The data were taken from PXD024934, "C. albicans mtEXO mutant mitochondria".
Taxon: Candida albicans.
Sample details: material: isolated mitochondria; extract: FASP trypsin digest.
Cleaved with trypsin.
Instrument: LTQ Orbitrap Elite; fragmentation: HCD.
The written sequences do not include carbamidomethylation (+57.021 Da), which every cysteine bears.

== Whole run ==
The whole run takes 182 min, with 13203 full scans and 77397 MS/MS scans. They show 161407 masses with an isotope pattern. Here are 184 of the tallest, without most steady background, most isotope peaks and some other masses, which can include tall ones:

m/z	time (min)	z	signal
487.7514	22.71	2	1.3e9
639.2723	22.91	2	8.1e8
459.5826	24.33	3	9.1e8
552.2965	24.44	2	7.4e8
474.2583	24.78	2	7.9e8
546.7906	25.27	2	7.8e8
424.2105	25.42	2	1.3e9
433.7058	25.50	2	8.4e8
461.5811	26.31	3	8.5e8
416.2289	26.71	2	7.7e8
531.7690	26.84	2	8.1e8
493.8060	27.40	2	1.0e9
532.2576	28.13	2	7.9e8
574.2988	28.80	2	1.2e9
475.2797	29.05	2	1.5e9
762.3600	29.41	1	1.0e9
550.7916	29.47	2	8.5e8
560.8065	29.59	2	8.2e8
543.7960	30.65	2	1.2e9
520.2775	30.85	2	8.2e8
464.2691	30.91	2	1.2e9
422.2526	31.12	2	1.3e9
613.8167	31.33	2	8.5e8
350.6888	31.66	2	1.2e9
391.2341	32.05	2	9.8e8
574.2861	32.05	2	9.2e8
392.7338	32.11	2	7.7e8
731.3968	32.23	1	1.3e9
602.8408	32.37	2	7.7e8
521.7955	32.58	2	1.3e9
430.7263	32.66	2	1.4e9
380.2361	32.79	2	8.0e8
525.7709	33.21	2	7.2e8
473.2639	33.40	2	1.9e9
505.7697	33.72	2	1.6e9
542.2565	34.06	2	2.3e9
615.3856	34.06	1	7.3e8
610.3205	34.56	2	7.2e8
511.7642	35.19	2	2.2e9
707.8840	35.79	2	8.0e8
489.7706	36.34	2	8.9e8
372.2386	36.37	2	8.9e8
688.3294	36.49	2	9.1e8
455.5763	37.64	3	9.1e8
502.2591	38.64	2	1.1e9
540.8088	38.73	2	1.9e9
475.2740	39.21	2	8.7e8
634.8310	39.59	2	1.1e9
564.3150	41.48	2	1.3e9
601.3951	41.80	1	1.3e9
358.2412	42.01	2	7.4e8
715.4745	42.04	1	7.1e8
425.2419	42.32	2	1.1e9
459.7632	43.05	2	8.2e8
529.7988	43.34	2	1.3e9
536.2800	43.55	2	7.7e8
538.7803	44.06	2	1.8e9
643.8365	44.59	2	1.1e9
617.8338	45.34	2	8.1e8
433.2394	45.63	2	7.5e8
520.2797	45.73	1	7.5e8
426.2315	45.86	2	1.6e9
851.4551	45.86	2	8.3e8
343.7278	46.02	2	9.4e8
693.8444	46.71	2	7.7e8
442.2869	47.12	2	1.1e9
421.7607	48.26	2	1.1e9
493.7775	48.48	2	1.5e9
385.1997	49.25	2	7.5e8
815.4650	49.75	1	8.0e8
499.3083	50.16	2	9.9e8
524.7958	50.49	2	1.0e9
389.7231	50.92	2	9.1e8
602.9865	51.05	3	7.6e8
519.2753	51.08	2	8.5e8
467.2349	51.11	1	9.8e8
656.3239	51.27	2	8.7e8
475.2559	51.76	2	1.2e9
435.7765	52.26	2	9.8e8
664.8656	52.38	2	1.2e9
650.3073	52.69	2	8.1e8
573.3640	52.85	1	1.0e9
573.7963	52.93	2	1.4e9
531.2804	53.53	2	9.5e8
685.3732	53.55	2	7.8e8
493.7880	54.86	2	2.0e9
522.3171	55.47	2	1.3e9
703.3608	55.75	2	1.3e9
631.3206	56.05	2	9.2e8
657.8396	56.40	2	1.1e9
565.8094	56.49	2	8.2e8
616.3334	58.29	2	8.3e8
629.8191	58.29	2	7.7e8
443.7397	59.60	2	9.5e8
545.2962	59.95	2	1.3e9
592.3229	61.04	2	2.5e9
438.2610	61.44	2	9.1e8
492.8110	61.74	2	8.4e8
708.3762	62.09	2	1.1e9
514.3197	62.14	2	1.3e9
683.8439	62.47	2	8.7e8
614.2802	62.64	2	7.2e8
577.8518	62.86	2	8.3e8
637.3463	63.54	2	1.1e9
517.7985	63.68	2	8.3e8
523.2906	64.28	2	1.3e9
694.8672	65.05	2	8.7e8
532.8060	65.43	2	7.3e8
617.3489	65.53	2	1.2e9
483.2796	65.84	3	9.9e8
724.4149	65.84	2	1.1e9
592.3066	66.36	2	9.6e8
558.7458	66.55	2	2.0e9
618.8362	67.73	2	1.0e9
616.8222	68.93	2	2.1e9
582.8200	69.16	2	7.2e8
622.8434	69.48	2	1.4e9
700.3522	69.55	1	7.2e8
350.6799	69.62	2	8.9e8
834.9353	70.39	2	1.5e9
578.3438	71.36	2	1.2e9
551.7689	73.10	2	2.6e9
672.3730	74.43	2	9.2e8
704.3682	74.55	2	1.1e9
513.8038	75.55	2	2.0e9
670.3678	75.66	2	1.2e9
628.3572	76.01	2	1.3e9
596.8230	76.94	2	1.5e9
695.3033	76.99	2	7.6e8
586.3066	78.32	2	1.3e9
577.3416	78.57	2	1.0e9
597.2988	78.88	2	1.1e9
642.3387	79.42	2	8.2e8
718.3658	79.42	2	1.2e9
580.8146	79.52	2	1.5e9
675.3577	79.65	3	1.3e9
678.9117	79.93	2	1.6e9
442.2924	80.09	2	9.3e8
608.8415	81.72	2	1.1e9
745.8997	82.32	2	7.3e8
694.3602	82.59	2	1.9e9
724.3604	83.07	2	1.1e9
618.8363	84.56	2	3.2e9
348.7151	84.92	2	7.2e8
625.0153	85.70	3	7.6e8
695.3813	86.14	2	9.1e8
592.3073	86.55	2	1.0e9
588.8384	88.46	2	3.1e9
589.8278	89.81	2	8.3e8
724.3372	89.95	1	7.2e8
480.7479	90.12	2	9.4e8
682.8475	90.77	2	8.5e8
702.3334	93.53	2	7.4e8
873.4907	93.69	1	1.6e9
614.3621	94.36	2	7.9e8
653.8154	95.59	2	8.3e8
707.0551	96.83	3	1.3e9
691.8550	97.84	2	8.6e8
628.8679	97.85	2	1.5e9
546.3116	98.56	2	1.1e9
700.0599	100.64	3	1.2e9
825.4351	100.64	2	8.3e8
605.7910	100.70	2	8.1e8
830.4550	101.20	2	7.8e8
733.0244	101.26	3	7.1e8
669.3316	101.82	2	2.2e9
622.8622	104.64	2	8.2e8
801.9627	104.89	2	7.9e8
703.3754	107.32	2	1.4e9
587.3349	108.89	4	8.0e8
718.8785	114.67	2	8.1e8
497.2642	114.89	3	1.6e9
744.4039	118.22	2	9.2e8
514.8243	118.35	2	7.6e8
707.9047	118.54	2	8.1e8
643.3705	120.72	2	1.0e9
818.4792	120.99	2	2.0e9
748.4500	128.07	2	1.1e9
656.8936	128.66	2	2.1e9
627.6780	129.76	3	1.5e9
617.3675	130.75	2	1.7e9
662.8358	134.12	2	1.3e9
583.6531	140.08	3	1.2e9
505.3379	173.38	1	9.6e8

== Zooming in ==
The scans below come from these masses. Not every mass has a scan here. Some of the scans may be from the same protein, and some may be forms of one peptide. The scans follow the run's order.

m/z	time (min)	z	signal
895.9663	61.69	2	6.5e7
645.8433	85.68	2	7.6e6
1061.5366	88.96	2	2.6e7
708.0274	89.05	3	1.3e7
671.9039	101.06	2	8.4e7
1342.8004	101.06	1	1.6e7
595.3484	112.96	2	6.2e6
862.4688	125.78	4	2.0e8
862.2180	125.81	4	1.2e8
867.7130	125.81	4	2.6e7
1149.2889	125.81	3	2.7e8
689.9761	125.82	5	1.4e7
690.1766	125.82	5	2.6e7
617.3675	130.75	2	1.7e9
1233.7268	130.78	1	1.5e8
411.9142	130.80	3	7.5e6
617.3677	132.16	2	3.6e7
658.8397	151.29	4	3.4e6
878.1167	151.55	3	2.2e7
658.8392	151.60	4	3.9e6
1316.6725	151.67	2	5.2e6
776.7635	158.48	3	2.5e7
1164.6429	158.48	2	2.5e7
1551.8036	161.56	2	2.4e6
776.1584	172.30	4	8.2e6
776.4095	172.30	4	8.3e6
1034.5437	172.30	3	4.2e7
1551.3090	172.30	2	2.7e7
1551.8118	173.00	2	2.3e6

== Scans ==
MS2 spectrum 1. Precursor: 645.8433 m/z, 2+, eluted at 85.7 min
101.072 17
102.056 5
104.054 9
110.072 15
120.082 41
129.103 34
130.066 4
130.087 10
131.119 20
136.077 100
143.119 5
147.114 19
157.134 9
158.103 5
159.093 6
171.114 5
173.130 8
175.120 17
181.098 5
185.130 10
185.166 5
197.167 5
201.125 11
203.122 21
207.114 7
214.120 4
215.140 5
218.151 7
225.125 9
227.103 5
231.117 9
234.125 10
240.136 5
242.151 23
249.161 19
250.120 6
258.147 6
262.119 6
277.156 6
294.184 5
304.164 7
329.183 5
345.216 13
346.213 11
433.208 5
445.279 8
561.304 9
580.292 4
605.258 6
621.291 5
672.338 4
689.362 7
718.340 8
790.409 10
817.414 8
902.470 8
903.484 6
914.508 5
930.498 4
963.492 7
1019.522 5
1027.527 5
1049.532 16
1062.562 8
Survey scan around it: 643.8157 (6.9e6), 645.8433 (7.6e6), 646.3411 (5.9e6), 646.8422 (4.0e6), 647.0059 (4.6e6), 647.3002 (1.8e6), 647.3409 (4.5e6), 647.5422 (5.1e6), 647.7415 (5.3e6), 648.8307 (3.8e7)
Matched peaks:
y1 147.114
y2 218.151
y3 346.213
y4 445.279
y9 902.470
y10 1049.532
b2 242.151
y1-H2O 129.103
y1-NH3 130.087
y2-NH3 201.125
y3-NH3 329.183
y11-H2O++ 580.292
b2-NH3 225.125
FGG internal 262.119
imm(Q) 101.072
imm(E) 102.056
imm(F) 120.082
Candidate: IQFGGDEVVQAK
Match probability: 0.99
Source protein: Malate dehydrogenase (MDH1-1, Q5AMP4)

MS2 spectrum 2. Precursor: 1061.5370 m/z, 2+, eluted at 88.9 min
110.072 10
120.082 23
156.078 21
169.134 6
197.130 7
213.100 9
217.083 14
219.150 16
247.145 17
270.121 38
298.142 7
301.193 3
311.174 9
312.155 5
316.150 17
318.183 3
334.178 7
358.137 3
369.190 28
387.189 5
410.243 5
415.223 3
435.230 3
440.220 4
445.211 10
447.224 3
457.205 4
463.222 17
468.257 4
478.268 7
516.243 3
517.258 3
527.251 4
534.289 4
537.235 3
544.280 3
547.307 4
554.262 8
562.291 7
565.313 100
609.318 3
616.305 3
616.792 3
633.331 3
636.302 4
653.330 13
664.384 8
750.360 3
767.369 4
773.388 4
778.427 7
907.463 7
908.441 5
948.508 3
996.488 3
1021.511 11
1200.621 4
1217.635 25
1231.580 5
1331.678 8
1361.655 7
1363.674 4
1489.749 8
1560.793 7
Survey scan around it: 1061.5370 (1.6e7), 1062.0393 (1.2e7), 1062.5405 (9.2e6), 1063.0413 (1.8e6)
Matched peaks:
y1 156.078
y2 213.100
y3 270.121
y4 369.190
y5 468.257
y6 565.313
y7 664.384
y8 778.427
y9 907.463
y10 1021.511
y12 1217.635
y12++ 609.318
y13 1331.678
y15 1489.749
y16 1560.793
b2 247.145
b3 334.178
b4 463.222
b5 562.291
b6 633.331
b4-H2O 445.211
b5-H2O 544.280
b8-H2O 773.388
a2 219.150
a4 435.230
PV-CO internal 169.134
PV internal 197.130
SE internal 217.083
VSE-H2O internal 298.142
NPV internal 311.174
VSE internal 316.150
NEN internal 358.137
SEVA internal 387.189
NVPV internal 410.243
VSEV internal 415.223
PVNE internal 440.220
VNEN internal 457.205
PVNEN internal 554.262
PVNENV internal 653.330
imm(H) 110.072
imm(F) 120.082
Candidate: FVSEVAGTNPVNENVPVVGGH
Match probability: 0.99
Source protein: Malate dehydrogenase (MDH1-1, Q5AMP4)

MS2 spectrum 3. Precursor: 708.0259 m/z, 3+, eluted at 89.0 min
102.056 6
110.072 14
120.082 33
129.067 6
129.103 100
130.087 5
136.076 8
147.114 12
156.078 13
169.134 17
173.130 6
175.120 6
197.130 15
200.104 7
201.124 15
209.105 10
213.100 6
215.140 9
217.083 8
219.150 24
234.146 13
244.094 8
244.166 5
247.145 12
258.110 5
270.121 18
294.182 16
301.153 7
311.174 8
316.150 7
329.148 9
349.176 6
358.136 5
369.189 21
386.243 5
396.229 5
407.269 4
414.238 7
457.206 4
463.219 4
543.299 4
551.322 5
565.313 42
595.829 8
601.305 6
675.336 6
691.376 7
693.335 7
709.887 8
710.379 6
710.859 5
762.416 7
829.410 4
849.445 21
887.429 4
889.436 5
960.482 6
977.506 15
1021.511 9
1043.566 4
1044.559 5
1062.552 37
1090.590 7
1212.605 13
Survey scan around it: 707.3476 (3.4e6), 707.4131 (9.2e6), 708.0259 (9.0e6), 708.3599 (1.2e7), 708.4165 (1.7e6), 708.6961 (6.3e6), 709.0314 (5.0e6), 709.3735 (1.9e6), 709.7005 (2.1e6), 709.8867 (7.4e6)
Same neutral mass as scan 2, at another charge and at about the same time. Shared peaks include scan 2's b2, b4, y1, y2, y3, y4, y6 and y10.
Matched peaks:
y1 156.078
y2 213.100
y3 270.121
y4 369.189
y6 565.313
y10 1021.511
b2 247.145
b4 463.219
b9-H2O 887.429
a2 219.150
NPV internal 311.174
VSE internal 316.150
NEN internal 358.136
VNEN internal 457.206
imm(E) 102.056
imm(H) 110.072
imm(F) 120.082
Candidate: FVSEVAGTNPVNENVPVVGGH
Match probability: 0.90
Source protein: Malate dehydrogenase (MDH1-1, Q5AMP4)

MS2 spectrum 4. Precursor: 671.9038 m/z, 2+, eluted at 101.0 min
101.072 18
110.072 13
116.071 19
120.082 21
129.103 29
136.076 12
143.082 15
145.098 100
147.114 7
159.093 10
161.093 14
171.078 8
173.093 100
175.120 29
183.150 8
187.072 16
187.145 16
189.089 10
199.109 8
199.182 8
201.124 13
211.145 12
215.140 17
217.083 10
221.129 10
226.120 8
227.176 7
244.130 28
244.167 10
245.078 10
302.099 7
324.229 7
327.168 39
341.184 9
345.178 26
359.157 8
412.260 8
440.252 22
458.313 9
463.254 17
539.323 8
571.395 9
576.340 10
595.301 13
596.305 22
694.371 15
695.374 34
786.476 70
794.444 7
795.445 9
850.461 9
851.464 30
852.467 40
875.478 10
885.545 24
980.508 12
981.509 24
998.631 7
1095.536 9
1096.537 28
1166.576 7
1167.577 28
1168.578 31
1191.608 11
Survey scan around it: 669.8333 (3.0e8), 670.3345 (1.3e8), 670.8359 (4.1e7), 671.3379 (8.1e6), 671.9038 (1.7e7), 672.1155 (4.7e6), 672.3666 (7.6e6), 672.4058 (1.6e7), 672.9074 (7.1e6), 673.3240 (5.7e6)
Matched peaks:
y1 147.114
y4 463.254
y5 576.340
y7 786.476
y8 885.545
y9 998.631
b3 244.130
b4 345.178
y1-H2O 129.103
b3-H2O 226.120
b4-H2O 327.168
b5-H2O 440.252
b6-H2O 539.323
PLL internal 324.229
imm(Q) 101.072
Candidate: SGVTIVPLLSQTK
Match probability: 0.99
Source protein: Malate dehydrogenase (MDH1-1, Q5AMP4)

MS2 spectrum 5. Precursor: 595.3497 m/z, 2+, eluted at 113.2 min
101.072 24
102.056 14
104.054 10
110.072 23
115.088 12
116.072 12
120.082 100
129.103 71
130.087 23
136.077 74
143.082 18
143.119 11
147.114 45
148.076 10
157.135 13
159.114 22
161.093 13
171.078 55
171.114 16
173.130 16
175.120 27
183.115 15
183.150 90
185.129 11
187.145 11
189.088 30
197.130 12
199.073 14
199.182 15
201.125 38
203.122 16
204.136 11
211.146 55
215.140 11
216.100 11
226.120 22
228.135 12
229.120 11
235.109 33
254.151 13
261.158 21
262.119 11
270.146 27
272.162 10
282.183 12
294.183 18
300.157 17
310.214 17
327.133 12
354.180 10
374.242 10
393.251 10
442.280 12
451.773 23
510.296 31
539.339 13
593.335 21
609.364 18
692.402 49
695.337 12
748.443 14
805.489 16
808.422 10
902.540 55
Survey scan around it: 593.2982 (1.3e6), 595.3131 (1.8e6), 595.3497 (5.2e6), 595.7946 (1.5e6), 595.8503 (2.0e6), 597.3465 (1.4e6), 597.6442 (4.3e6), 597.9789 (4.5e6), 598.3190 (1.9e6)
Matched peaks:
y1 147.114
y2 294.183
y3 393.251
y5 593.335
y6 692.402
y7 805.489
y8 902.540
y8++ 451.773
b2 189.088
y1-H2O 129.103
y1-NH3 130.087
b2-H2O 171.078
b3-H2O 270.146
a2 161.093
VAE internal 300.157
VPI internal 310.214
PIVAE internal 510.296
PIVAEV internal 609.364
imm(E) 102.056
imm(F) 120.082
Candidate: STVPIVAEVFK
Match probability: 0.99
Source protein: Malate dehydrogenase (MDH1-1, Q5AMP4)

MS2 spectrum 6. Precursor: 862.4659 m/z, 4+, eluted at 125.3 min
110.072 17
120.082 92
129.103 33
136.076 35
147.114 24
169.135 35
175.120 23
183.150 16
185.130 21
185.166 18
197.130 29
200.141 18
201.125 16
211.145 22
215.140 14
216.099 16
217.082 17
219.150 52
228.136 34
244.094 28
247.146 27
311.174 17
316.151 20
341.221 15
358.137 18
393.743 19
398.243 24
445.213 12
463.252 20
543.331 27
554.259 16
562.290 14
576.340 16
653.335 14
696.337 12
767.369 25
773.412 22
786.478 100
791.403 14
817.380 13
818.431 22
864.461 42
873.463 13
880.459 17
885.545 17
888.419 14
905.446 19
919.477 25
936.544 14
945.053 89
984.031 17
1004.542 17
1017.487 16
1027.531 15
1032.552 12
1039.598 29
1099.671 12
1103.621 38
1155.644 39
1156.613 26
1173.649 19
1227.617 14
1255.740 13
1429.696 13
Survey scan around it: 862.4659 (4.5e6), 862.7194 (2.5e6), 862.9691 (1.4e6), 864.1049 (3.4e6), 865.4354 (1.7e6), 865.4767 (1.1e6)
Matched peaks:
y1 147.114
y4 463.252
y5 576.340
y7 786.478
y7++ 393.743
y8 885.545
y10 1099.671
y19++ 945.053
y23++ 1173.649
b2 247.146
b5 562.290
b8 791.403
b9 905.446
y1-H2O 129.103
y19-NH3++ 936.544
b4-H2O 445.213
b9-NH3 888.419
a2 219.150
VAG internal 228.136
NPV internal 311.174
VSE internal 316.151
imm(H) 110.072
imm(F) 120.082
Candidate: FVSEVAGTNPVN(deam)ENVPVVGGHSGVTIVPLLSQTK
Match probability: 0.45
Next best: FVSEVAGTNPVNEN(deam)VPVVGGHSGVTIVPLLSQTK - 0.35; FVSEVAGTNPVNENVPVVGGHSGVTIVPLLSQTK isolated at M+1 - 0.10
The 1 Da shift has two readings: isotope or deamidation.
Source protein: Malate dehydrogenase (MDH1-1, Q5AMP4)

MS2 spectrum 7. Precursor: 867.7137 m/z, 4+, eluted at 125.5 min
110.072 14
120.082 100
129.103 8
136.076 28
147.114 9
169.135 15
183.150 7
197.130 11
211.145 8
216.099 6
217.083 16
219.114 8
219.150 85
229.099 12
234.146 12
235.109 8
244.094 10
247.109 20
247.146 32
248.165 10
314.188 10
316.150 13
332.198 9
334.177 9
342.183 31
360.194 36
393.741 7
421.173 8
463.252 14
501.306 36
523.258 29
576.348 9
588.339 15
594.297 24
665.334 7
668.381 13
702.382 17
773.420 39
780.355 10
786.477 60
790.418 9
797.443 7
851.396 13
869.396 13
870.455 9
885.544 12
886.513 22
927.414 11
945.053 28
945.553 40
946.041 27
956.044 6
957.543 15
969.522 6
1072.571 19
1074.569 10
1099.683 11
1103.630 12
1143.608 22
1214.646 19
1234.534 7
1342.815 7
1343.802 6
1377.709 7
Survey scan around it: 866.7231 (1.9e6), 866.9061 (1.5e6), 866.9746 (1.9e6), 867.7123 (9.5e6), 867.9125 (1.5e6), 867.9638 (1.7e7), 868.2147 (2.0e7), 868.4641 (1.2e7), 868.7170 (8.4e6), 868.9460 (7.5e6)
Matched peaks:
y1 147.114
y2 248.165
y4 463.252
y7 786.477
y7++ 393.741
y8 885.544
y10 1099.683
y13 1342.815
y19++ 945.053
y29+++ 969.522
y32+++ 1074.569
b2 247.146
b3 334.177
y1-H2O 129.103
a2 219.150
VSE internal 316.150
imm(H) 110.072
imm(F) 120.082
y19++ M+1 945.553
Candidate: FVSEVAGTNPVNENVPVVGGHSGVTIVPLLSQTK with a sodium ion in place of a proton (+21.982 Da) (unlocalised)
Match probability: 0.40
Source protein: Malate dehydrogenase (MDH1-1, Q5AMP4), if the peptide is right

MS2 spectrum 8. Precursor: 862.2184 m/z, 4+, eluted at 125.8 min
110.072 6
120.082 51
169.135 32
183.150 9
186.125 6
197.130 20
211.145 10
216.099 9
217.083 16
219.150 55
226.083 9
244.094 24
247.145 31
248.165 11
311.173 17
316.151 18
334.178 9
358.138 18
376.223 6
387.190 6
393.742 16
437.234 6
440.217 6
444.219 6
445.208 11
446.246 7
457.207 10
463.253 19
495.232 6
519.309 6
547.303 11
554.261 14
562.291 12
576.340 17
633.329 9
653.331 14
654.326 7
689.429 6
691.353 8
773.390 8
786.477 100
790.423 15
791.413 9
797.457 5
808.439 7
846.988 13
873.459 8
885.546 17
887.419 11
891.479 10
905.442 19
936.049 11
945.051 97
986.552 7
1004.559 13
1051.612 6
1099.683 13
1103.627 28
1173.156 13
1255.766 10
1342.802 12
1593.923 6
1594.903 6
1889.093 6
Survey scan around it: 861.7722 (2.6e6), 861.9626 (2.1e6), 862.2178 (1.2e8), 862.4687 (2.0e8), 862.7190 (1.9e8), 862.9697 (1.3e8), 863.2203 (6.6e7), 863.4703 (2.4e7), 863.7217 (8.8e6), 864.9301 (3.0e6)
Compared with scan 2, this peptide measures about 1323.79 Da heavier. The peaks in common include scan 2's b2, b3, b5 and b6. Shifted by that mass: that scan's y6 to 1889.093 (y19 here).
Matched peaks:
y2 248.165
y3 376.223
y4 463.253
y5 576.340
y6 689.429
y7 786.477
y7++ 393.742
y8 885.546
y10 1099.683
y12 1255.766
y13 1342.802
y16++ 797.457
y17++ 846.988
y19 1889.093
y19++ 945.051
y21++ 1051.612
y23++ 1173.156
b2 247.145
b3 334.178
b5 562.291
b6 633.329
b9 905.442
y19-H2O++ 936.049
b4-H2O 445.208
b8-H2O 773.390
a2 219.150
PV-CO internal 169.135
PL-CO internal 183.150
PV internal 197.130
PL internal 211.145
TN internal 216.099
SE internal 217.083
NE-H2O internal 226.083
NE internal 244.094
NPV internal 311.173
VSE internal 316.151
NEN internal 358.138
SEVA internal 387.190
PVNE internal 440.217
VNEN internal 457.207
PVVGGH internal 547.303
PVNEN internal 554.261
PVNENV internal 653.331
imm(H) 110.072
imm(F) 120.082
Candidate: FVSEVAGTNPVNENVPVVGGHSGVTIVPLLSQTK
Match probability: 0.99
Source protein: Malate dehydrogenase (MDH1-1, Q5AMP4)

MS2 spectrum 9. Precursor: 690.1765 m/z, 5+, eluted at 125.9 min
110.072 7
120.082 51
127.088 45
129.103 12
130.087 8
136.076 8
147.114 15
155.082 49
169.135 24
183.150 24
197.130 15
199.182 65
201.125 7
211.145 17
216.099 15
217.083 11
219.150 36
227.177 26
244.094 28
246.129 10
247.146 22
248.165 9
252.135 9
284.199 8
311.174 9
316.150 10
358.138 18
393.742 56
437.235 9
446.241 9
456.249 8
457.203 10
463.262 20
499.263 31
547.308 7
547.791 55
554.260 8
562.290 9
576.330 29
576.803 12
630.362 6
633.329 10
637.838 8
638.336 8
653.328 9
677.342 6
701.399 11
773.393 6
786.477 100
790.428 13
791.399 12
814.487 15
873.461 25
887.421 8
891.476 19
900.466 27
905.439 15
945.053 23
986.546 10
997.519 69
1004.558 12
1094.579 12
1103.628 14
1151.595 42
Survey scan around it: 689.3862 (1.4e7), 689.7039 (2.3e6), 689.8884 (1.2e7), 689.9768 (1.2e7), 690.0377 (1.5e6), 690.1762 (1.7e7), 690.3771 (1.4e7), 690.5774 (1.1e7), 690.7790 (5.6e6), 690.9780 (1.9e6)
Matched peaks:
y1 147.114
y2 248.165
y7 786.477
y7++ 393.742
y19++ 945.053
b2 247.146
b5 562.290
b6 633.329
b8 791.399
b9 905.439
y1-H2O 129.103
y1-NH3 130.087
b8-H2O 773.393
a2 219.150
NPV internal 311.174
VSE internal 316.150
NEN internal 358.138
VNEN internal 457.203
PVNEN internal 554.260
PVNENV internal 653.328
imm(H) 110.072
imm(F) 120.082
Candidate: FVSEVAGTNPVNENVPVVGGHSGVTIVPLLSQTK isolated at M+1
Match probability: 0.85
Source protein: Malate dehydrogenase (MDH1-1, Q5AMP4)

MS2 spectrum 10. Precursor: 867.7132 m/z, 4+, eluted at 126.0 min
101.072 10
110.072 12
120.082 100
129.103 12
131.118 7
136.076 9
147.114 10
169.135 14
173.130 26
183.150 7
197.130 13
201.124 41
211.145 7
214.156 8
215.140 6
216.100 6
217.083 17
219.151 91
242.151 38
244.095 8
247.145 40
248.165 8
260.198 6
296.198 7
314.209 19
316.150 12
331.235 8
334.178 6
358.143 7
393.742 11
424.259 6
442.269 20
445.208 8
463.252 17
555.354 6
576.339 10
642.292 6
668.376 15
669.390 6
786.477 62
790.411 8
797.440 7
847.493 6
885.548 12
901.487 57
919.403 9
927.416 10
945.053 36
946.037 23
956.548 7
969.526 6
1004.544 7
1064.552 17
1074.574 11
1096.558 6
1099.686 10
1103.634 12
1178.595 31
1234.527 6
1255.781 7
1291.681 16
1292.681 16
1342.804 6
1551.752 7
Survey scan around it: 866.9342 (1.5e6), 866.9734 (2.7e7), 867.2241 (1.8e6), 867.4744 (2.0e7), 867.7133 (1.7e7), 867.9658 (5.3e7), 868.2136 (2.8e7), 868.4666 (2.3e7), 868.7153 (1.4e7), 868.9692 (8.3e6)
Matched peaks:
y1 147.114
y2 248.165
y4 463.252
y5 576.339
y7 786.477
y7++ 393.742
y8 885.548
y10 1099.686
y12 1255.781
y13 1342.804
y19++ 945.053
y29+++ 969.526
y32+++ 1074.574
b2 247.145
b3 334.178
y1-H2O 129.103
b4-H2O 445.208
a2 219.151
PV-CO internal 169.135
VT-CO internal 173.130
PL-CO internal 183.150
PV internal 197.130
VT internal 201.124
PL internal 211.145
TI internal 215.140
TN internal 216.100
SE internal 217.083
VPV internal 296.198
VTI internal 314.209
VSE internal 316.150
LLSQ internal 442.269
imm(Q) 101.072
imm(H) 110.072
imm(F) 120.082
Candidate: FVSEVAGTNPVNENVPVVGGHSGVTIVPLLSQTK with a sodium ion in place of a proton (+21.982 Da) (unlocalised)
Match probability: 0.40
Source protein: Malate dehydrogenase (MDH1-1, Q5AMP4), if the peptide is right

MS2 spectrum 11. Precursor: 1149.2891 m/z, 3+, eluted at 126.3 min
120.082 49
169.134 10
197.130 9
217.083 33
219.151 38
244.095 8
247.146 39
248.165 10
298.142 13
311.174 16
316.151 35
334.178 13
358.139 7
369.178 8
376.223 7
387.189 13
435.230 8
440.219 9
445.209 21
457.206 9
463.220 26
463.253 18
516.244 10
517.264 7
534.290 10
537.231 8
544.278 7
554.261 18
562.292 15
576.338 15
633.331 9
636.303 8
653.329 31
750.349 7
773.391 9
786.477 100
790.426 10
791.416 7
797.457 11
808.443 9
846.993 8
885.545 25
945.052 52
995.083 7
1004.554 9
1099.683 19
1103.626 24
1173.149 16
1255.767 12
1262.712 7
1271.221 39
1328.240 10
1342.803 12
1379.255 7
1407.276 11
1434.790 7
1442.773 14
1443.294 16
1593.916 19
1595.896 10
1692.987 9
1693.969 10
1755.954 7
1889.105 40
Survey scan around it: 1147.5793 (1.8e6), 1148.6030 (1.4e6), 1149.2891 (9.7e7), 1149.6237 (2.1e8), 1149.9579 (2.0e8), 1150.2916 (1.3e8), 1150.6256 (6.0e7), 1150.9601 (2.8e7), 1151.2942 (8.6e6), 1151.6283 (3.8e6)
The same neutral mass as scan 8, at another charge and at about the same time. The peaks in common include scan 8's y10, y12, y13, y16++, y17++, y19, y19++ and y23++.
Matched peaks:
y2 248.165
y3 376.223
y4 463.253
y5 576.338
y7 786.477
y8 885.545
y10 1099.683
y12 1255.767
y13 1342.803
y16 1593.916
y16++ 797.457
y17 1692.987
y17++ 846.993
y19 1889.105
y19++ 945.052
y23++ 1173.149
y25++ 1271.221
y26++ 1328.240
y28++ 1407.276
y29++ 1442.773
b2 247.146
b3 334.178
b4 463.220
b5 562.292
b6 633.331
y25-NH3++ 1262.712
b4-H2O 445.209
b5-H2O 544.278
b8-H2O 773.391
a2 219.151
a4 435.230
PV-CO internal 169.134
PV internal 197.130
SE internal 217.083
NE internal 244.095
VSE-H2O internal 298.142
NPV internal 311.174
VSE internal 316.151
NEN internal 358.139
SEVA internal 387.189
PVNE internal 440.219
VNEN internal 457.206
PVNEN internal 554.261
PVNENV internal 653.329
imm(F) 120.082
Candidate: FVSEVAGTNPVNENVPVVGGHSGVTIVPLLSQTK
Match probability: 0.99
Source protein: Malate dehydrogenase (MDH1-1, Q5AMP4)

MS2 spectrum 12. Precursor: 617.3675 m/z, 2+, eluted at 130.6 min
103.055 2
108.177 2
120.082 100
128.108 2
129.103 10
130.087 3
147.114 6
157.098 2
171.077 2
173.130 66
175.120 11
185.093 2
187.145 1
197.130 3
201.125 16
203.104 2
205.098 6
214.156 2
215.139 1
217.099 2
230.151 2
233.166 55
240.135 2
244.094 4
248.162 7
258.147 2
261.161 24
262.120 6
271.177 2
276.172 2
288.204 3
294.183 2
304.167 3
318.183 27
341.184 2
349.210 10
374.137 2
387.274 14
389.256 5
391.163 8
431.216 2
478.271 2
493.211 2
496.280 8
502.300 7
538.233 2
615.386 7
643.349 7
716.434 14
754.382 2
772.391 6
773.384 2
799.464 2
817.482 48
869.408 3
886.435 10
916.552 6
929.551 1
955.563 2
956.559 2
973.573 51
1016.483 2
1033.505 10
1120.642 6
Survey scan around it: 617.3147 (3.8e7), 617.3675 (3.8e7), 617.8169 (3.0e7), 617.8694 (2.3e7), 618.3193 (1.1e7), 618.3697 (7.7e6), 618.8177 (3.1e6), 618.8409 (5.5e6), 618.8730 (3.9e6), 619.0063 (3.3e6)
Matched peaks:
y1 175.120
y2 288.204
y3 387.274
y4 502.300
y5 615.386
y6 716.434
y7 817.482
y8 916.552
y9 973.573
y10 1120.642
b2 261.161
b3 318.183
y2-NH3 271.177
y7-H2O 799.464
y9-H2O 955.563
a2 233.166
GV-CO internal 129.103
GV internal 157.098
TT-H2O internal 185.093
TL-CO internal 187.145
TL-H2O internal 197.130
TT internal 203.104
FG internal 205.098
TL internal 215.139
GVT-H2O internal 240.135
GVT internal 258.147
FGV internal 304.167
TTLD internal 431.216
imm(F) 120.082
y9-H2O M+1 956.559
Candidate: LFGVTTLDVLR
Match probability: 0.98
Source protein: Malate dehydrogenase (MDH1-1, Q5AMP4)
Likely also present: SLFNEFFTTK, 2+, precursor 617.31. Ions: y1 147.114, b2 201.125, y2 248.162, y3 349.210, y4 496.280, y5 643.349, y6 772.391, y7 886.435, y8 1033.505

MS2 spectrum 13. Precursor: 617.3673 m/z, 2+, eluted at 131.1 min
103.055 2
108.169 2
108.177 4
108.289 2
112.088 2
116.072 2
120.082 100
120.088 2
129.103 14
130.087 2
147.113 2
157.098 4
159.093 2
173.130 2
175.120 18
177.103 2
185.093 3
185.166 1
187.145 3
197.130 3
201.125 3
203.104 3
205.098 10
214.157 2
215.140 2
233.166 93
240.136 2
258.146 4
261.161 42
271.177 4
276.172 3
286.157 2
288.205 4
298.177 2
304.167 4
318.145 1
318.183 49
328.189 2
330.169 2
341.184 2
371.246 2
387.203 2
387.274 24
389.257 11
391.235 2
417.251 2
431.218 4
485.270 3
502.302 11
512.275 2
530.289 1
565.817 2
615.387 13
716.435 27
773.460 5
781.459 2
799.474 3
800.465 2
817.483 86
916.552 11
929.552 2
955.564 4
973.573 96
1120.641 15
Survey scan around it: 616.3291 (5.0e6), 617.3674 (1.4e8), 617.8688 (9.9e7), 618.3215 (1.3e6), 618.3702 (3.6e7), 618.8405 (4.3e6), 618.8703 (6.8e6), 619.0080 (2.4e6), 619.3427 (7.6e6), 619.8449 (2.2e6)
The same precursor as scan 12. Shared peaks include that scan's y3, y4, y5, y6, y7, y8, y9 and y10.
Matched peaks:
y1 175.120
y2 288.205
y3 387.274
y4 502.302
y5 615.387
y6 716.435
y7 817.483
y8 916.552
y9 973.573
y10 1120.641
b2 261.161
b3 318.183
b4 417.251
y2-NH3 271.177
y4-NH3 485.270
y7-H2O 799.474
y9-H2O 955.564
a2 233.166
a4 389.257
GV-CO internal 129.103
GV internal 157.098
VT-CO internal 173.130
FG-CO internal 177.103
TT-H2O internal 185.093
TL-CO internal 187.145
TL-H2O internal 197.130
VT internal 201.125
TT internal 203.104
FG internal 205.098
TL internal 215.140
GVT-H2O internal 240.136
GVT internal 258.146
FGV internal 304.167
LDV internal 328.189
TLD internal 330.169
TTLD internal 431.218
imm(R-NH3) 112.088
imm(F) 120.082
Candidate: LFGVTTLDVLR
Match probability: 0.98
Source protein: Malate dehydrogenase (MDH1-1, Q5AMP4)

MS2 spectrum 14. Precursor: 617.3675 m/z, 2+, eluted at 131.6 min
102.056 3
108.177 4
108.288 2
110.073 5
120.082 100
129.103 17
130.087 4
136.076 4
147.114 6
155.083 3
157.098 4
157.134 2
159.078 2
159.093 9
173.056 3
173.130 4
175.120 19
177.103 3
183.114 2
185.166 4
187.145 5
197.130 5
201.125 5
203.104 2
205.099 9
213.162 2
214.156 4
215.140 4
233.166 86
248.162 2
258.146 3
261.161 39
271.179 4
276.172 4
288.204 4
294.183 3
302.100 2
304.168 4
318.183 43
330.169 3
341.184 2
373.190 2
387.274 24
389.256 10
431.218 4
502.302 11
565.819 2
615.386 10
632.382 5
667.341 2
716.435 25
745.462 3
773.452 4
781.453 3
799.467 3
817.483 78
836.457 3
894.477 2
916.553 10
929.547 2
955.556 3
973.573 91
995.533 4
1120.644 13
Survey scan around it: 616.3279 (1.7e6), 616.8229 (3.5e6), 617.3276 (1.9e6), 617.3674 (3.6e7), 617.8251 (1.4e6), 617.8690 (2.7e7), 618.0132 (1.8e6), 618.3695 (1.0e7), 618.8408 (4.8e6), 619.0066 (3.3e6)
The same precursor as scan 12. Shared peaks include scan 12's y3, y4, y5, y6, y7, y8, y9 and y10.
Matched peaks:
y1 175.120
y2 288.204
y3 387.274
y4 502.302
y5 615.386
y6 716.435
y7 817.483
y8 916.553
y9 973.573
y10 1120.644
b2 261.161
b3 318.183
y2-NH3 271.179
y7-H2O 799.467
y9-H2O 955.556
a2 233.166
GV-CO internal 129.103
GV internal 157.098
VT-CO internal 173.130
FG-CO internal 177.103
VT-H2O internal 183.114
VL-CO internal 185.166
TL-CO internal 187.145
TL-H2O internal 197.130
VT internal 201.125
TT internal 203.104
FG internal 205.099
VL internal 213.162
TL internal 215.140
GVT internal 258.146
FGV internal 304.168
TLD internal 330.169
TTLD internal 431.218
imm(F) 120.082
Candidate: LFGVTTLDVLR
Match probability: 0.98
Source protein: Malate dehydrogenase (MDH1-1, Q5AMP4)

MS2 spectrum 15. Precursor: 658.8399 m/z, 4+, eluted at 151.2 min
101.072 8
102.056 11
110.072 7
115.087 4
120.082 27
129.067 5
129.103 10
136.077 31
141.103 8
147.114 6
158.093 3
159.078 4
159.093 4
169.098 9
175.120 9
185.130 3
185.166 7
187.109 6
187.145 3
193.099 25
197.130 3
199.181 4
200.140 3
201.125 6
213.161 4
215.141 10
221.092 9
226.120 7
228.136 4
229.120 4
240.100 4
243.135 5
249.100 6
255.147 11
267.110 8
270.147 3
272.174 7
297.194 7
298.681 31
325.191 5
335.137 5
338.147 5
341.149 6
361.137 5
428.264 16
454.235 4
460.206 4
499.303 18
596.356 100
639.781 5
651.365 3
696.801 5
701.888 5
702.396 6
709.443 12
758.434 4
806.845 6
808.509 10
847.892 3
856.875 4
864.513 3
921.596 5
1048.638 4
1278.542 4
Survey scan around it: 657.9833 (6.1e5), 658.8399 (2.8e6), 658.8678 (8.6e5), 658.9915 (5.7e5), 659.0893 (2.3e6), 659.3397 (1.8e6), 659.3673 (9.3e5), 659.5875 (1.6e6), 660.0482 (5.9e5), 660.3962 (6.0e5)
Matched peaks:
y1 175.120
y2 272.174
y4 428.264
y5 499.303
y6 596.356
y6++ 298.681
y7 709.443
y8 808.509
y9 921.596
y13++ 651.365
y14++ 701.888
y15++ 758.434
b2 221.092
b3 335.137
y1-NH3 158.093
y2-NH3 255.147
a2 193.099
AG internal 129.067
PA-CO internal 141.103
TG internal 159.078
PA internal 169.098
AL internal 185.130
VI-CO internal 185.166
LT-CO internal 187.145
VP internal 197.130
VI internal 213.161
LT internal 215.141
PAG internal 226.120
AGV internal 228.136
IE internal 243.135
PAGV internal 325.191
PDQ internal 341.149
PDQI internal 454.235
imm(Q) 101.072
imm(E) 102.056
imm(Y) 136.077
y14++ M+1 702.396
Candidate: GYNPDQIEEALTGSDVIVIPAGVPR and a sodium ion in place of a proton (+21.982 Da), position not fixed by the fragments
Match probability: 0.90
Source protein: Malate dehydrogenase (MDH1-1, Q5AMP4)

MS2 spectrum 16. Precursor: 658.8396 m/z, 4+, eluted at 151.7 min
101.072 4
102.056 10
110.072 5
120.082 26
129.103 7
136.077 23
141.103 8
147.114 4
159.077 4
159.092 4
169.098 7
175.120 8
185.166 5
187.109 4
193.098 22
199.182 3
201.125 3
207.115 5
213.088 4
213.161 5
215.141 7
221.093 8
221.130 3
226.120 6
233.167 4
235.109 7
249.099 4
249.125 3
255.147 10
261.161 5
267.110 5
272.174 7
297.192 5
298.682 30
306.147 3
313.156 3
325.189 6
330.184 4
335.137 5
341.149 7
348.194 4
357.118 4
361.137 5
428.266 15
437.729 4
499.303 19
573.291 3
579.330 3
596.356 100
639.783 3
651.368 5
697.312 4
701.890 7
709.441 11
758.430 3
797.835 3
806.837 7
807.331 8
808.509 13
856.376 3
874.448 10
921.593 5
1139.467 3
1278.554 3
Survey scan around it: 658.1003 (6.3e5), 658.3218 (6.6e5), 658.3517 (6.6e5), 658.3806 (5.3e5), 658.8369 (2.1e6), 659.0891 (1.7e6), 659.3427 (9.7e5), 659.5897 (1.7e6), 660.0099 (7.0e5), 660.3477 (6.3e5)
Same precursor as scan 15. The peaks in common include scan 15's y6, y6++, y7, y8, y9, y13++, y14++ and y15++.
Matched peaks:
y1 175.120
y2 272.174
y4 428.266
y5 499.303
y6 596.356
y6++ 298.682
y7 709.441
y8 808.509
y9 921.593
y13++ 651.368
y14++ 701.890
y15++ 758.430
b2 221.093
b3 335.137
y2-NH3 255.147
a2 193.098
PA-CO internal 141.103
TG internal 159.077
PA internal 169.098
VI-CO internal 185.166
PD internal 213.088
VI internal 213.161
LT internal 215.141
PAG internal 226.120
PAGV internal 325.189
PDQ internal 341.149
imm(Q) 101.072
imm(E) 102.056
imm(Y) 136.077
Candidate: GYNPDQIEEALTGSDVIVIPAGVPR with a sodium ion in place of a proton (+21.982 Da) (unlocalised)
Match probability: 0.90
Source protein: Malate dehydrogenase (MDH1-1, Q5AMP4)

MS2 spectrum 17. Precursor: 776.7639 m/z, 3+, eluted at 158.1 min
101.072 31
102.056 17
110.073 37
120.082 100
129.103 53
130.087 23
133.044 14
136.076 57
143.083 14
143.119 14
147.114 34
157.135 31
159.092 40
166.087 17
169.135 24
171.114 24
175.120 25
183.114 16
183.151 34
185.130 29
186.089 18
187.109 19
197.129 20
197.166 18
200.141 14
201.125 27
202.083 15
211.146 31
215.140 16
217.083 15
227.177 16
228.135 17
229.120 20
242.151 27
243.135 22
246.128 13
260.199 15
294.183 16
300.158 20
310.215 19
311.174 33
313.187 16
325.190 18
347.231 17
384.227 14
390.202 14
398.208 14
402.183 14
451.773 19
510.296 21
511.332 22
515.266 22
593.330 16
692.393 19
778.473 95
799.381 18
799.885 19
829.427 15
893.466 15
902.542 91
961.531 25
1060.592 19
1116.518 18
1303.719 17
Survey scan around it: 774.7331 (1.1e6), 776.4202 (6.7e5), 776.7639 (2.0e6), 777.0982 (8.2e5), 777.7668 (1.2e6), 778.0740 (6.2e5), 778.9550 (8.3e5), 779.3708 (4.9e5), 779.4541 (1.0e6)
Against scan 5, the neutral mass is about 1138.59 Da heavier. Recurring here: that scan's y1, y2, y5, y6, y8 and y8++.
Matched peaks:
y1 147.114
y2 294.183
y3++ 197.129
y5 593.330
y6 692.393
y8 902.542
y8++ 451.773
y12 1303.719
b2 143.083
b3 242.151
b4 402.183
b5 515.266
b8 829.427
y1-H2O 129.103
y1-NH3 130.087
VAE internal 300.158
VPI internal 310.215
NPV internal 311.174
SNPV internal 398.208
PIVAE internal 510.296
imm(E) 102.056
imm(F) 120.082
imm(C(cam)) 133.044
Candidate: AAVCIISNPVNSTVPIVAEVFK
Match probability: 0.99
Source protein: Malate dehydrogenase (MDH1-1, Q5AMP4)

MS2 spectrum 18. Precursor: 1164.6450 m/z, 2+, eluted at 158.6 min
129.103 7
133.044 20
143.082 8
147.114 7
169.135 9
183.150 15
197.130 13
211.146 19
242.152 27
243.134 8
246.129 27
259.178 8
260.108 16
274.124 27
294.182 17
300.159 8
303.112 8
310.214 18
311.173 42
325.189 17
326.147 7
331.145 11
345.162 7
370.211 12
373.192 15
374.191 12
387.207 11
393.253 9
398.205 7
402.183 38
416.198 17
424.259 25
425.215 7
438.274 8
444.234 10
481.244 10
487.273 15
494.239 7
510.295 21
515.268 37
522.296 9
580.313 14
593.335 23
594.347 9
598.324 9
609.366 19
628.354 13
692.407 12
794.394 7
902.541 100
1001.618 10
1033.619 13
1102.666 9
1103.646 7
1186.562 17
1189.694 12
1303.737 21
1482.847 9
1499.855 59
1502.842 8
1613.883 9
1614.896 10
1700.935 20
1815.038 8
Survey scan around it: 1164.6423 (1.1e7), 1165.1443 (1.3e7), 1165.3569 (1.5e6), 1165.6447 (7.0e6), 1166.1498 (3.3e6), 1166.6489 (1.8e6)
Same neutral mass as scan 17, at another charge. Recurring here: that scan's b4, b5, y1, y2, y5, y6, y8 and y12.
Matched peaks:
y1 147.114
y2 294.182
y3 393.253
y4 522.296
y5 593.335
y6 692.407
y8 902.541
y9 1001.618
y10 1102.666
y11 1189.694
y12 1303.737
y14 1499.855
y16 1700.935
b2 143.082
b3 242.152
b4 402.183
b5 515.268
b6 628.354
y1-H2O 129.103
a4 374.191
a5 487.273
PV-CO internal 169.135
PI-CO internal 183.150
PV internal 197.130
PI internal 211.146
CI-CO internal 246.129
VC internal 260.108
CI internal 274.124
VAE internal 300.159
VPI internal 310.214
NPV internal 311.173
AVC internal 331.145
VCI internal 373.192
CII internal 387.207
SNPV internal 398.205
NPVN internal 425.215
AVCI internal 444.234
PIVAE internal 510.295
PVNSTV internal 598.324
PIVAEV internal 609.366
imm(C(cam)) 133.044
Candidate: AAVCIISNPVNSTVPIVAEVFK
Match probability: 0.99
Source protein: Malate dehydrogenase (MDH1-1, Q5AMP4)

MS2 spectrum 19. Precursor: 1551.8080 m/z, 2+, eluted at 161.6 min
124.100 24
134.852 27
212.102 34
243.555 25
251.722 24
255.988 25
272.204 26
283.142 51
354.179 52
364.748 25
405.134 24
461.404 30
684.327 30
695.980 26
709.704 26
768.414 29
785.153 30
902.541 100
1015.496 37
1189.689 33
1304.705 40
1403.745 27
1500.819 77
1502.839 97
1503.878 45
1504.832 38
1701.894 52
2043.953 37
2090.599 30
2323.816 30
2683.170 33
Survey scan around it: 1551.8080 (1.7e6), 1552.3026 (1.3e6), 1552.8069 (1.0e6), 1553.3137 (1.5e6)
Matched peaks:
y8 902.541
y11 1189.689
y12 1304.705
y14 1500.819
y16 1701.894
b11 1015.496
APN internal 283.142
APNA internal 354.179
Candidate: AAADYAPNAAVCIISNPVN(deam)STVPIVAEVFK
Match probability: 0.60
Source protein: Malate dehydrogenase (MDH1-1, Q5AMP4), if the peptide is right

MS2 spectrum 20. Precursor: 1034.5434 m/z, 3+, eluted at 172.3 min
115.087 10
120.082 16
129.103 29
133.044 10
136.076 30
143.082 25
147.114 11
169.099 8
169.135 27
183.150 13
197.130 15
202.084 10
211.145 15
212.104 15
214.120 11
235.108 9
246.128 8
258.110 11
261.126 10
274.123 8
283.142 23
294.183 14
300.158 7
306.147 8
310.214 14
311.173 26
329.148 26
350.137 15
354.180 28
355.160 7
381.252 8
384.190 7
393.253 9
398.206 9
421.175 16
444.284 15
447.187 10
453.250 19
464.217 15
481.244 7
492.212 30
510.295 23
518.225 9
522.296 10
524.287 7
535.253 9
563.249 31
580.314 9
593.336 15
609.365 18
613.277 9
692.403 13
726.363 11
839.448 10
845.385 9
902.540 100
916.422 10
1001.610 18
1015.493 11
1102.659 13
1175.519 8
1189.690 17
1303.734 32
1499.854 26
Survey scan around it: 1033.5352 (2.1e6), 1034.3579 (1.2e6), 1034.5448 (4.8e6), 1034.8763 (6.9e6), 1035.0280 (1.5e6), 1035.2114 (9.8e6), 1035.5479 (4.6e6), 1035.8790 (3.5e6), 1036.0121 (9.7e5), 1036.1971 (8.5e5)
Compared with scan 18, the neutral mass is about 773.33 Da heavier. Shared peaks include that scan's y5, y6, y8, y9, y10, y11, y12 and y14. Moved by the same mass: scan 18's b3 to 1015.493 (b11 here), b4 to 1175.519 (b12 here).
Matched peaks:
y1 147.114
y2 294.183
y3 393.253
y3++ 197.130
y4 522.296
y5 593.336
y6 692.403
y8 902.540
y9 1001.610
y10 1102.659
y11 1189.690
y12 1303.734
y14 1499.854
b2 143.082
b3 214.120
b4 329.148
b5 492.212
b6 563.249
b9 845.385
b10 916.422
b11 1015.493
b12 1175.519
y1-H2O 129.103
a2 115.087
a5 464.217
a6 535.253
AP internal 169.099
PI-CO internal 183.150
SN internal 202.084
PI internal 211.145
PN internal 212.104
YA internal 235.108
CI-CO internal 246.128
AAD internal 258.110
CI internal 274.123
APN internal 283.142
VAE internal 300.158
VPI internal 310.214
NPV internal 311.173
ADY internal 350.137
APNA internal 354.180
PIVA internal 381.252
SNPV internal 398.206
AADY internal 421.175
PNAAV internal 453.250
PIVAE internal 510.295
PIVAEV internal 609.365
PNAAVC internal 613.277
imm(F) 120.082
imm(C(cam)) 133.044
imm(Y) 136.076
Candidate: AAADYAPNAAVCIISNPVNSTVPIVAEVFK
Match probability: 0.99
Source protein: Malate dehydrogenase (MDH1-1, Q5AMP4)

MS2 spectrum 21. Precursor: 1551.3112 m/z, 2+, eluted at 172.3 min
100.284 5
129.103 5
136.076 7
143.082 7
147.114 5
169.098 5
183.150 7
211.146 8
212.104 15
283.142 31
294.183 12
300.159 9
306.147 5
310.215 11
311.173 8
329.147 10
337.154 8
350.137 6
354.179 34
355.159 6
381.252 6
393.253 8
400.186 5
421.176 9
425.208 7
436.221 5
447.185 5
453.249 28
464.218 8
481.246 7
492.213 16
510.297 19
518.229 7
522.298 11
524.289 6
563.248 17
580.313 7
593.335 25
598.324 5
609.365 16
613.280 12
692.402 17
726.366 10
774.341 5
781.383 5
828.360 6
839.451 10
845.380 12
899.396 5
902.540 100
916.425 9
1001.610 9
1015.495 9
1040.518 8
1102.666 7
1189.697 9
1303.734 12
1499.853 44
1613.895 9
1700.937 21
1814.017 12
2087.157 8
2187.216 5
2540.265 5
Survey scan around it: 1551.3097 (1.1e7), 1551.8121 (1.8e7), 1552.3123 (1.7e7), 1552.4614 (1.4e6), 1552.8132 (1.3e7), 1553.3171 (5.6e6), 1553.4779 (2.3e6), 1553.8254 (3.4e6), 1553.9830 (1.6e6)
Same neutral mass as scan 20, in a different charge state and at about the same time. The peaks in common include that scan's y5, y6, y8, y9, y10, y11, y12 and y14.
Matched peaks:
y1 147.114
y2 294.183
y3 393.253
y4 522.298
y5 593.335
y6 692.402
y8 902.540
y9 1001.610
y10 1102.666
y11 1189.697
y12 1303.734
y14 1499.853
y15 1613.895
y16 1700.937
y17 1814.017
y19 2087.157
b2 143.082
b4 329.147
b5 492.213
b6 563.248
b8 774.341
b9 845.380
b10 916.425
b11 1015.495
y1-H2O 129.103
b9-NH3 828.360
b10-NH3 899.396
a5 464.218
AP internal 169.098
PI-CO internal 183.150
PI internal 211.146
PN internal 212.104
APN internal 283.142
VAE internal 300.159
VPI internal 310.215
NPV internal 311.173
ADY internal 350.137
APNA internal 354.179
PIVA internal 381.252
AADY internal 421.176
PNAAV internal 453.249
PIVAE internal 510.297
PVNSTV internal 598.324
PIVAEV internal 609.365
PNAAVC internal 613.280
imm(Y) 136.076
Candidate: AAADYAPNAAVCIISNPVNSTVPIVAEVFK
Match probability: 0.99
Source protein: Malate dehydrogenase (MDH1-1, Q5AMP4)

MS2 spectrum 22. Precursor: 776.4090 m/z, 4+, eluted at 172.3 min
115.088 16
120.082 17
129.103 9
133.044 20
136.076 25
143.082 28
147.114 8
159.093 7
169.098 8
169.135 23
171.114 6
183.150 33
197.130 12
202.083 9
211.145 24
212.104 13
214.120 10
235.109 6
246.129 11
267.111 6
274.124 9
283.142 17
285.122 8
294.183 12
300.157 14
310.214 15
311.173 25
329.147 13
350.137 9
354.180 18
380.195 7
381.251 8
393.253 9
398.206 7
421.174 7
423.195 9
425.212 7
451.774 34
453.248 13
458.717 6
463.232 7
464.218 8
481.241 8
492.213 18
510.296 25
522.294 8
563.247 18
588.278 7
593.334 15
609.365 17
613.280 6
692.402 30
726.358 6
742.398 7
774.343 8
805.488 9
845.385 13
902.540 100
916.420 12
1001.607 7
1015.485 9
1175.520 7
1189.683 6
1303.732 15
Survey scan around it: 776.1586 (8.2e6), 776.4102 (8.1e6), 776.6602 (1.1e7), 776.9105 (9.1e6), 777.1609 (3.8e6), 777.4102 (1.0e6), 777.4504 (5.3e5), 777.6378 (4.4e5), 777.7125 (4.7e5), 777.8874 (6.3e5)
Matched peaks:
y1 147.114
y2 294.183
y3 393.253
y3++ 197.130
y4 522.294
y5 593.334
y6 692.402
y7 805.488
y8 902.540
y8++ 451.774
y9 1001.607
y11 1189.683
y12 1303.732
b2 143.082
b3 214.120
b4 329.147
b5 492.213
b6 563.247
b8 774.343
b9 845.385
b10 916.420
b11 1015.485
b12 1175.520
y1-H2O 129.103
a2 115.088
a5 464.218
AP internal 169.098
AV internal 171.114
PI-CO internal 183.150
SN internal 202.083
PI internal 211.145
PN internal 212.104
YA internal 235.109
CI-CO internal 246.129
CI internal 274.124
APN internal 283.142
VAE internal 300.157
VPI internal 310.214
NPV internal 311.173
ADY internal 350.137
APNA internal 354.180
PIVA internal 381.251
SNPV internal 398.206
AADY internal 421.174
PNAAV internal 453.248
PIVAE internal 510.296
PIVAEV internal 609.365
PNAAVC internal 613.280
imm(F) 120.082
imm(C(cam)) 133.044
imm(Y) 136.076
Candidate: AAADYAPNAAVCIISNPVNSTVPIVAEVFK isolated at M+1
Match probability: 0.95
Source protein: Malate dehydrogenase (MDH1-1, Q5AMP4)

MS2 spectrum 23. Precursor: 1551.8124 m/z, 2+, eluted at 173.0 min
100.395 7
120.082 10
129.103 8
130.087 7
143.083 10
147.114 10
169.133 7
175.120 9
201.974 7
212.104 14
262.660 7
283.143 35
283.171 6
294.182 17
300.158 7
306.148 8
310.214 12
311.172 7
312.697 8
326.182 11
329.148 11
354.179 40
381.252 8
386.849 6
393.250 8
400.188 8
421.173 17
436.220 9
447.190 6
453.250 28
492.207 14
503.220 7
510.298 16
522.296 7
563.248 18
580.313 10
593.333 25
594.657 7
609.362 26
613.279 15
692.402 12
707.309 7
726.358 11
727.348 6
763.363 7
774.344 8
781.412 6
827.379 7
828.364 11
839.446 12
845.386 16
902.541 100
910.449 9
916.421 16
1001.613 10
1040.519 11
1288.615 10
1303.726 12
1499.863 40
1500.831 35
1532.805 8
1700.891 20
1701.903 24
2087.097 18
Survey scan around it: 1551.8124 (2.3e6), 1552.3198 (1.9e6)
Relative to scan 20, this peptide measures about 1.00 Da heavier. Shared peaks include scan 20's y3, y4, y5, y6, y8, y9, y12 and y14.
Matched peaks:
y1 147.114
y2 294.182
y3 393.250
y4 522.296
y5 593.333
y6 692.402
y8 902.541
y9 1001.613
y12 1303.726
y14 1499.863
y16 1701.903
b2 143.083
b4 329.148
b5 492.207
b6 563.248
b8 774.344
b9 845.386
b10 916.421
b13 1288.615
y1-H2O 129.103
y1-NH3 130.087
b9-H2O 827.379
b9-NH3 828.364
PN internal 212.104
APN internal 283.143
VAE internal 300.158
VPI internal 310.214
PVN internal 311.172
APNA internal 354.179
PIVA internal 381.252
AADY internal 421.173
DYAP internal 447.190
PNAAV internal 453.250
PIVAE internal 510.298
PIVAEV internal 609.362
PNAAVC internal 613.279
imm(F) 120.082
Candidate: AAADYAPNAAVCIISN(deam)PVNSTVPIVAEVFK
Match probability: 0.50
Next best: AAADYAPNAAVCIISNPVNSTVPIVAEVFK isolated at M+1 - 0.35
The 1 Da shift has two readings: isotope or deamidation.
Source protein: Malate dehydrogenase (MDH1-1, Q5AMP4)

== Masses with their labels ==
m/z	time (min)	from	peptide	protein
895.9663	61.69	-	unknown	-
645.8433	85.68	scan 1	IQFGGDEVVQAK	MDH1-1
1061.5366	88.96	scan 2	FVSEVAGTNPVNENVPVVGGH	MDH1-1
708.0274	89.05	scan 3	FVSEVAGTNPVNENVPVVGGH	MDH1-1
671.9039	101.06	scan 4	SGVTIVPLLSQTK	MDH1-1
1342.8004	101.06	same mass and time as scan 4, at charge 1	SGVTIVPLLSQTK	MDH1-1
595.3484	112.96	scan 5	STVPIVAEVFK	MDH1-1
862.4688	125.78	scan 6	FVSEVAGTNPVN(deam)ENVPVVGGHSGVTIVPLLSQTK (uncertain)	MDH1-1
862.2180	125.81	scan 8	FVSEVAGTNPVNENVPVVGGHSGVTIVPLLSQTK	MDH1-1
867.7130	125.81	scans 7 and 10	FVSEVAGTNPVNENVPVVGGHSGVTIVPLLSQTK with a sodium ion in place of a proton (+21.982 Da) (unlocalised) (only a guess)	MDH1-1, if the peptide is right
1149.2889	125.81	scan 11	FVSEVAGTNPVNENVPVVGGHSGVTIVPLLSQTK	MDH1-1
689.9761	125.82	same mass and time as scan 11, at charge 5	FVSEVAGTNPVNENVPVVGGHSGVTIVPLLSQTK	MDH1-1
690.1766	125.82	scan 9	FVSEVAGTNPVNENVPVVGGHSGVTIVPLLSQTK isolated at M+1	MDH1-1
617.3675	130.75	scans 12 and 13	LFGVTTLDVLR	MDH1-1
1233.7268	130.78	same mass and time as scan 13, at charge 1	LFGVTTLDVLR	MDH1-1
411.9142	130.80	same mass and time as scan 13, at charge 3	LFGVTTLDVLR	MDH1-1
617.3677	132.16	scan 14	LFGVTTLDVLR	MDH1-1
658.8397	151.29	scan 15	GYNPDQIEEALTGSDVIVIPAGVPR, carrying a sodium ion in place of a proton (+21.982 Da) at an undetermined site	MDH1-1
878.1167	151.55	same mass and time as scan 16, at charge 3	GYNPDQIEEALTGSDVIVIPAGVPR with a sodium ion in place of a proton (+21.982 Da) (unlocalised)	MDH1-1
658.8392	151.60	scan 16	GYNPDQIEEALTGSDVIVIPAGVPR + a sodium ion in place of a proton (+21.982 Da) (site open)	MDH1-1
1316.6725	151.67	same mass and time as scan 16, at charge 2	GYNPDQIEEALTGSDVIVIPAGVPR and a sodium ion in place of a proton (+21.982 Da), position not fixed by the fragments	MDH1-1
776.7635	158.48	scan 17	AAVCIISNPVNSTVPIVAEVFK	MDH1-1
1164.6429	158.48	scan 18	AAVCIISNPVNSTVPIVAEVFK	MDH1-1
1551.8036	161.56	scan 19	AAADYAPNAAVCIISNPVN(deam)STVPIVAEVFK (uncertain)	MDH1-1, if the peptide is right
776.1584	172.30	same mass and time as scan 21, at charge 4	AAADYAPNAAVCIISNPVNSTVPIVAEVFK	MDH1-1
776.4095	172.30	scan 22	AAADYAPNAAVCIISNPVNSTVPIVAEVFK isolated at M+1	MDH1-1
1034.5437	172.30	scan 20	AAADYAPNAAVCIISNPVNSTVPIVAEVFK	MDH1-1
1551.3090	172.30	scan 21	AAADYAPNAAVCIISNPVNSTVPIVAEVFK	MDH1-1
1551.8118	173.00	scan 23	AAADYAPNAAVCIISN(deam)PVNSTVPIVAEVFK (uncertain)	MDH1-1

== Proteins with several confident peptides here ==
- Scans 1, 2, 3, 4, 5, 6, 8, 9, 11, 12, 13, 14, 15, 16, 17, 18, 20, 21, 22 and 23: 9 peptides of Malate dehydrogenase (MDH1-1, Q5AMP4). These scans cover residues 72-96, 119-148, 158-168, 172-205 and 221-232 of its 332 residues. Scans 7, 10 and 19 may belong here too.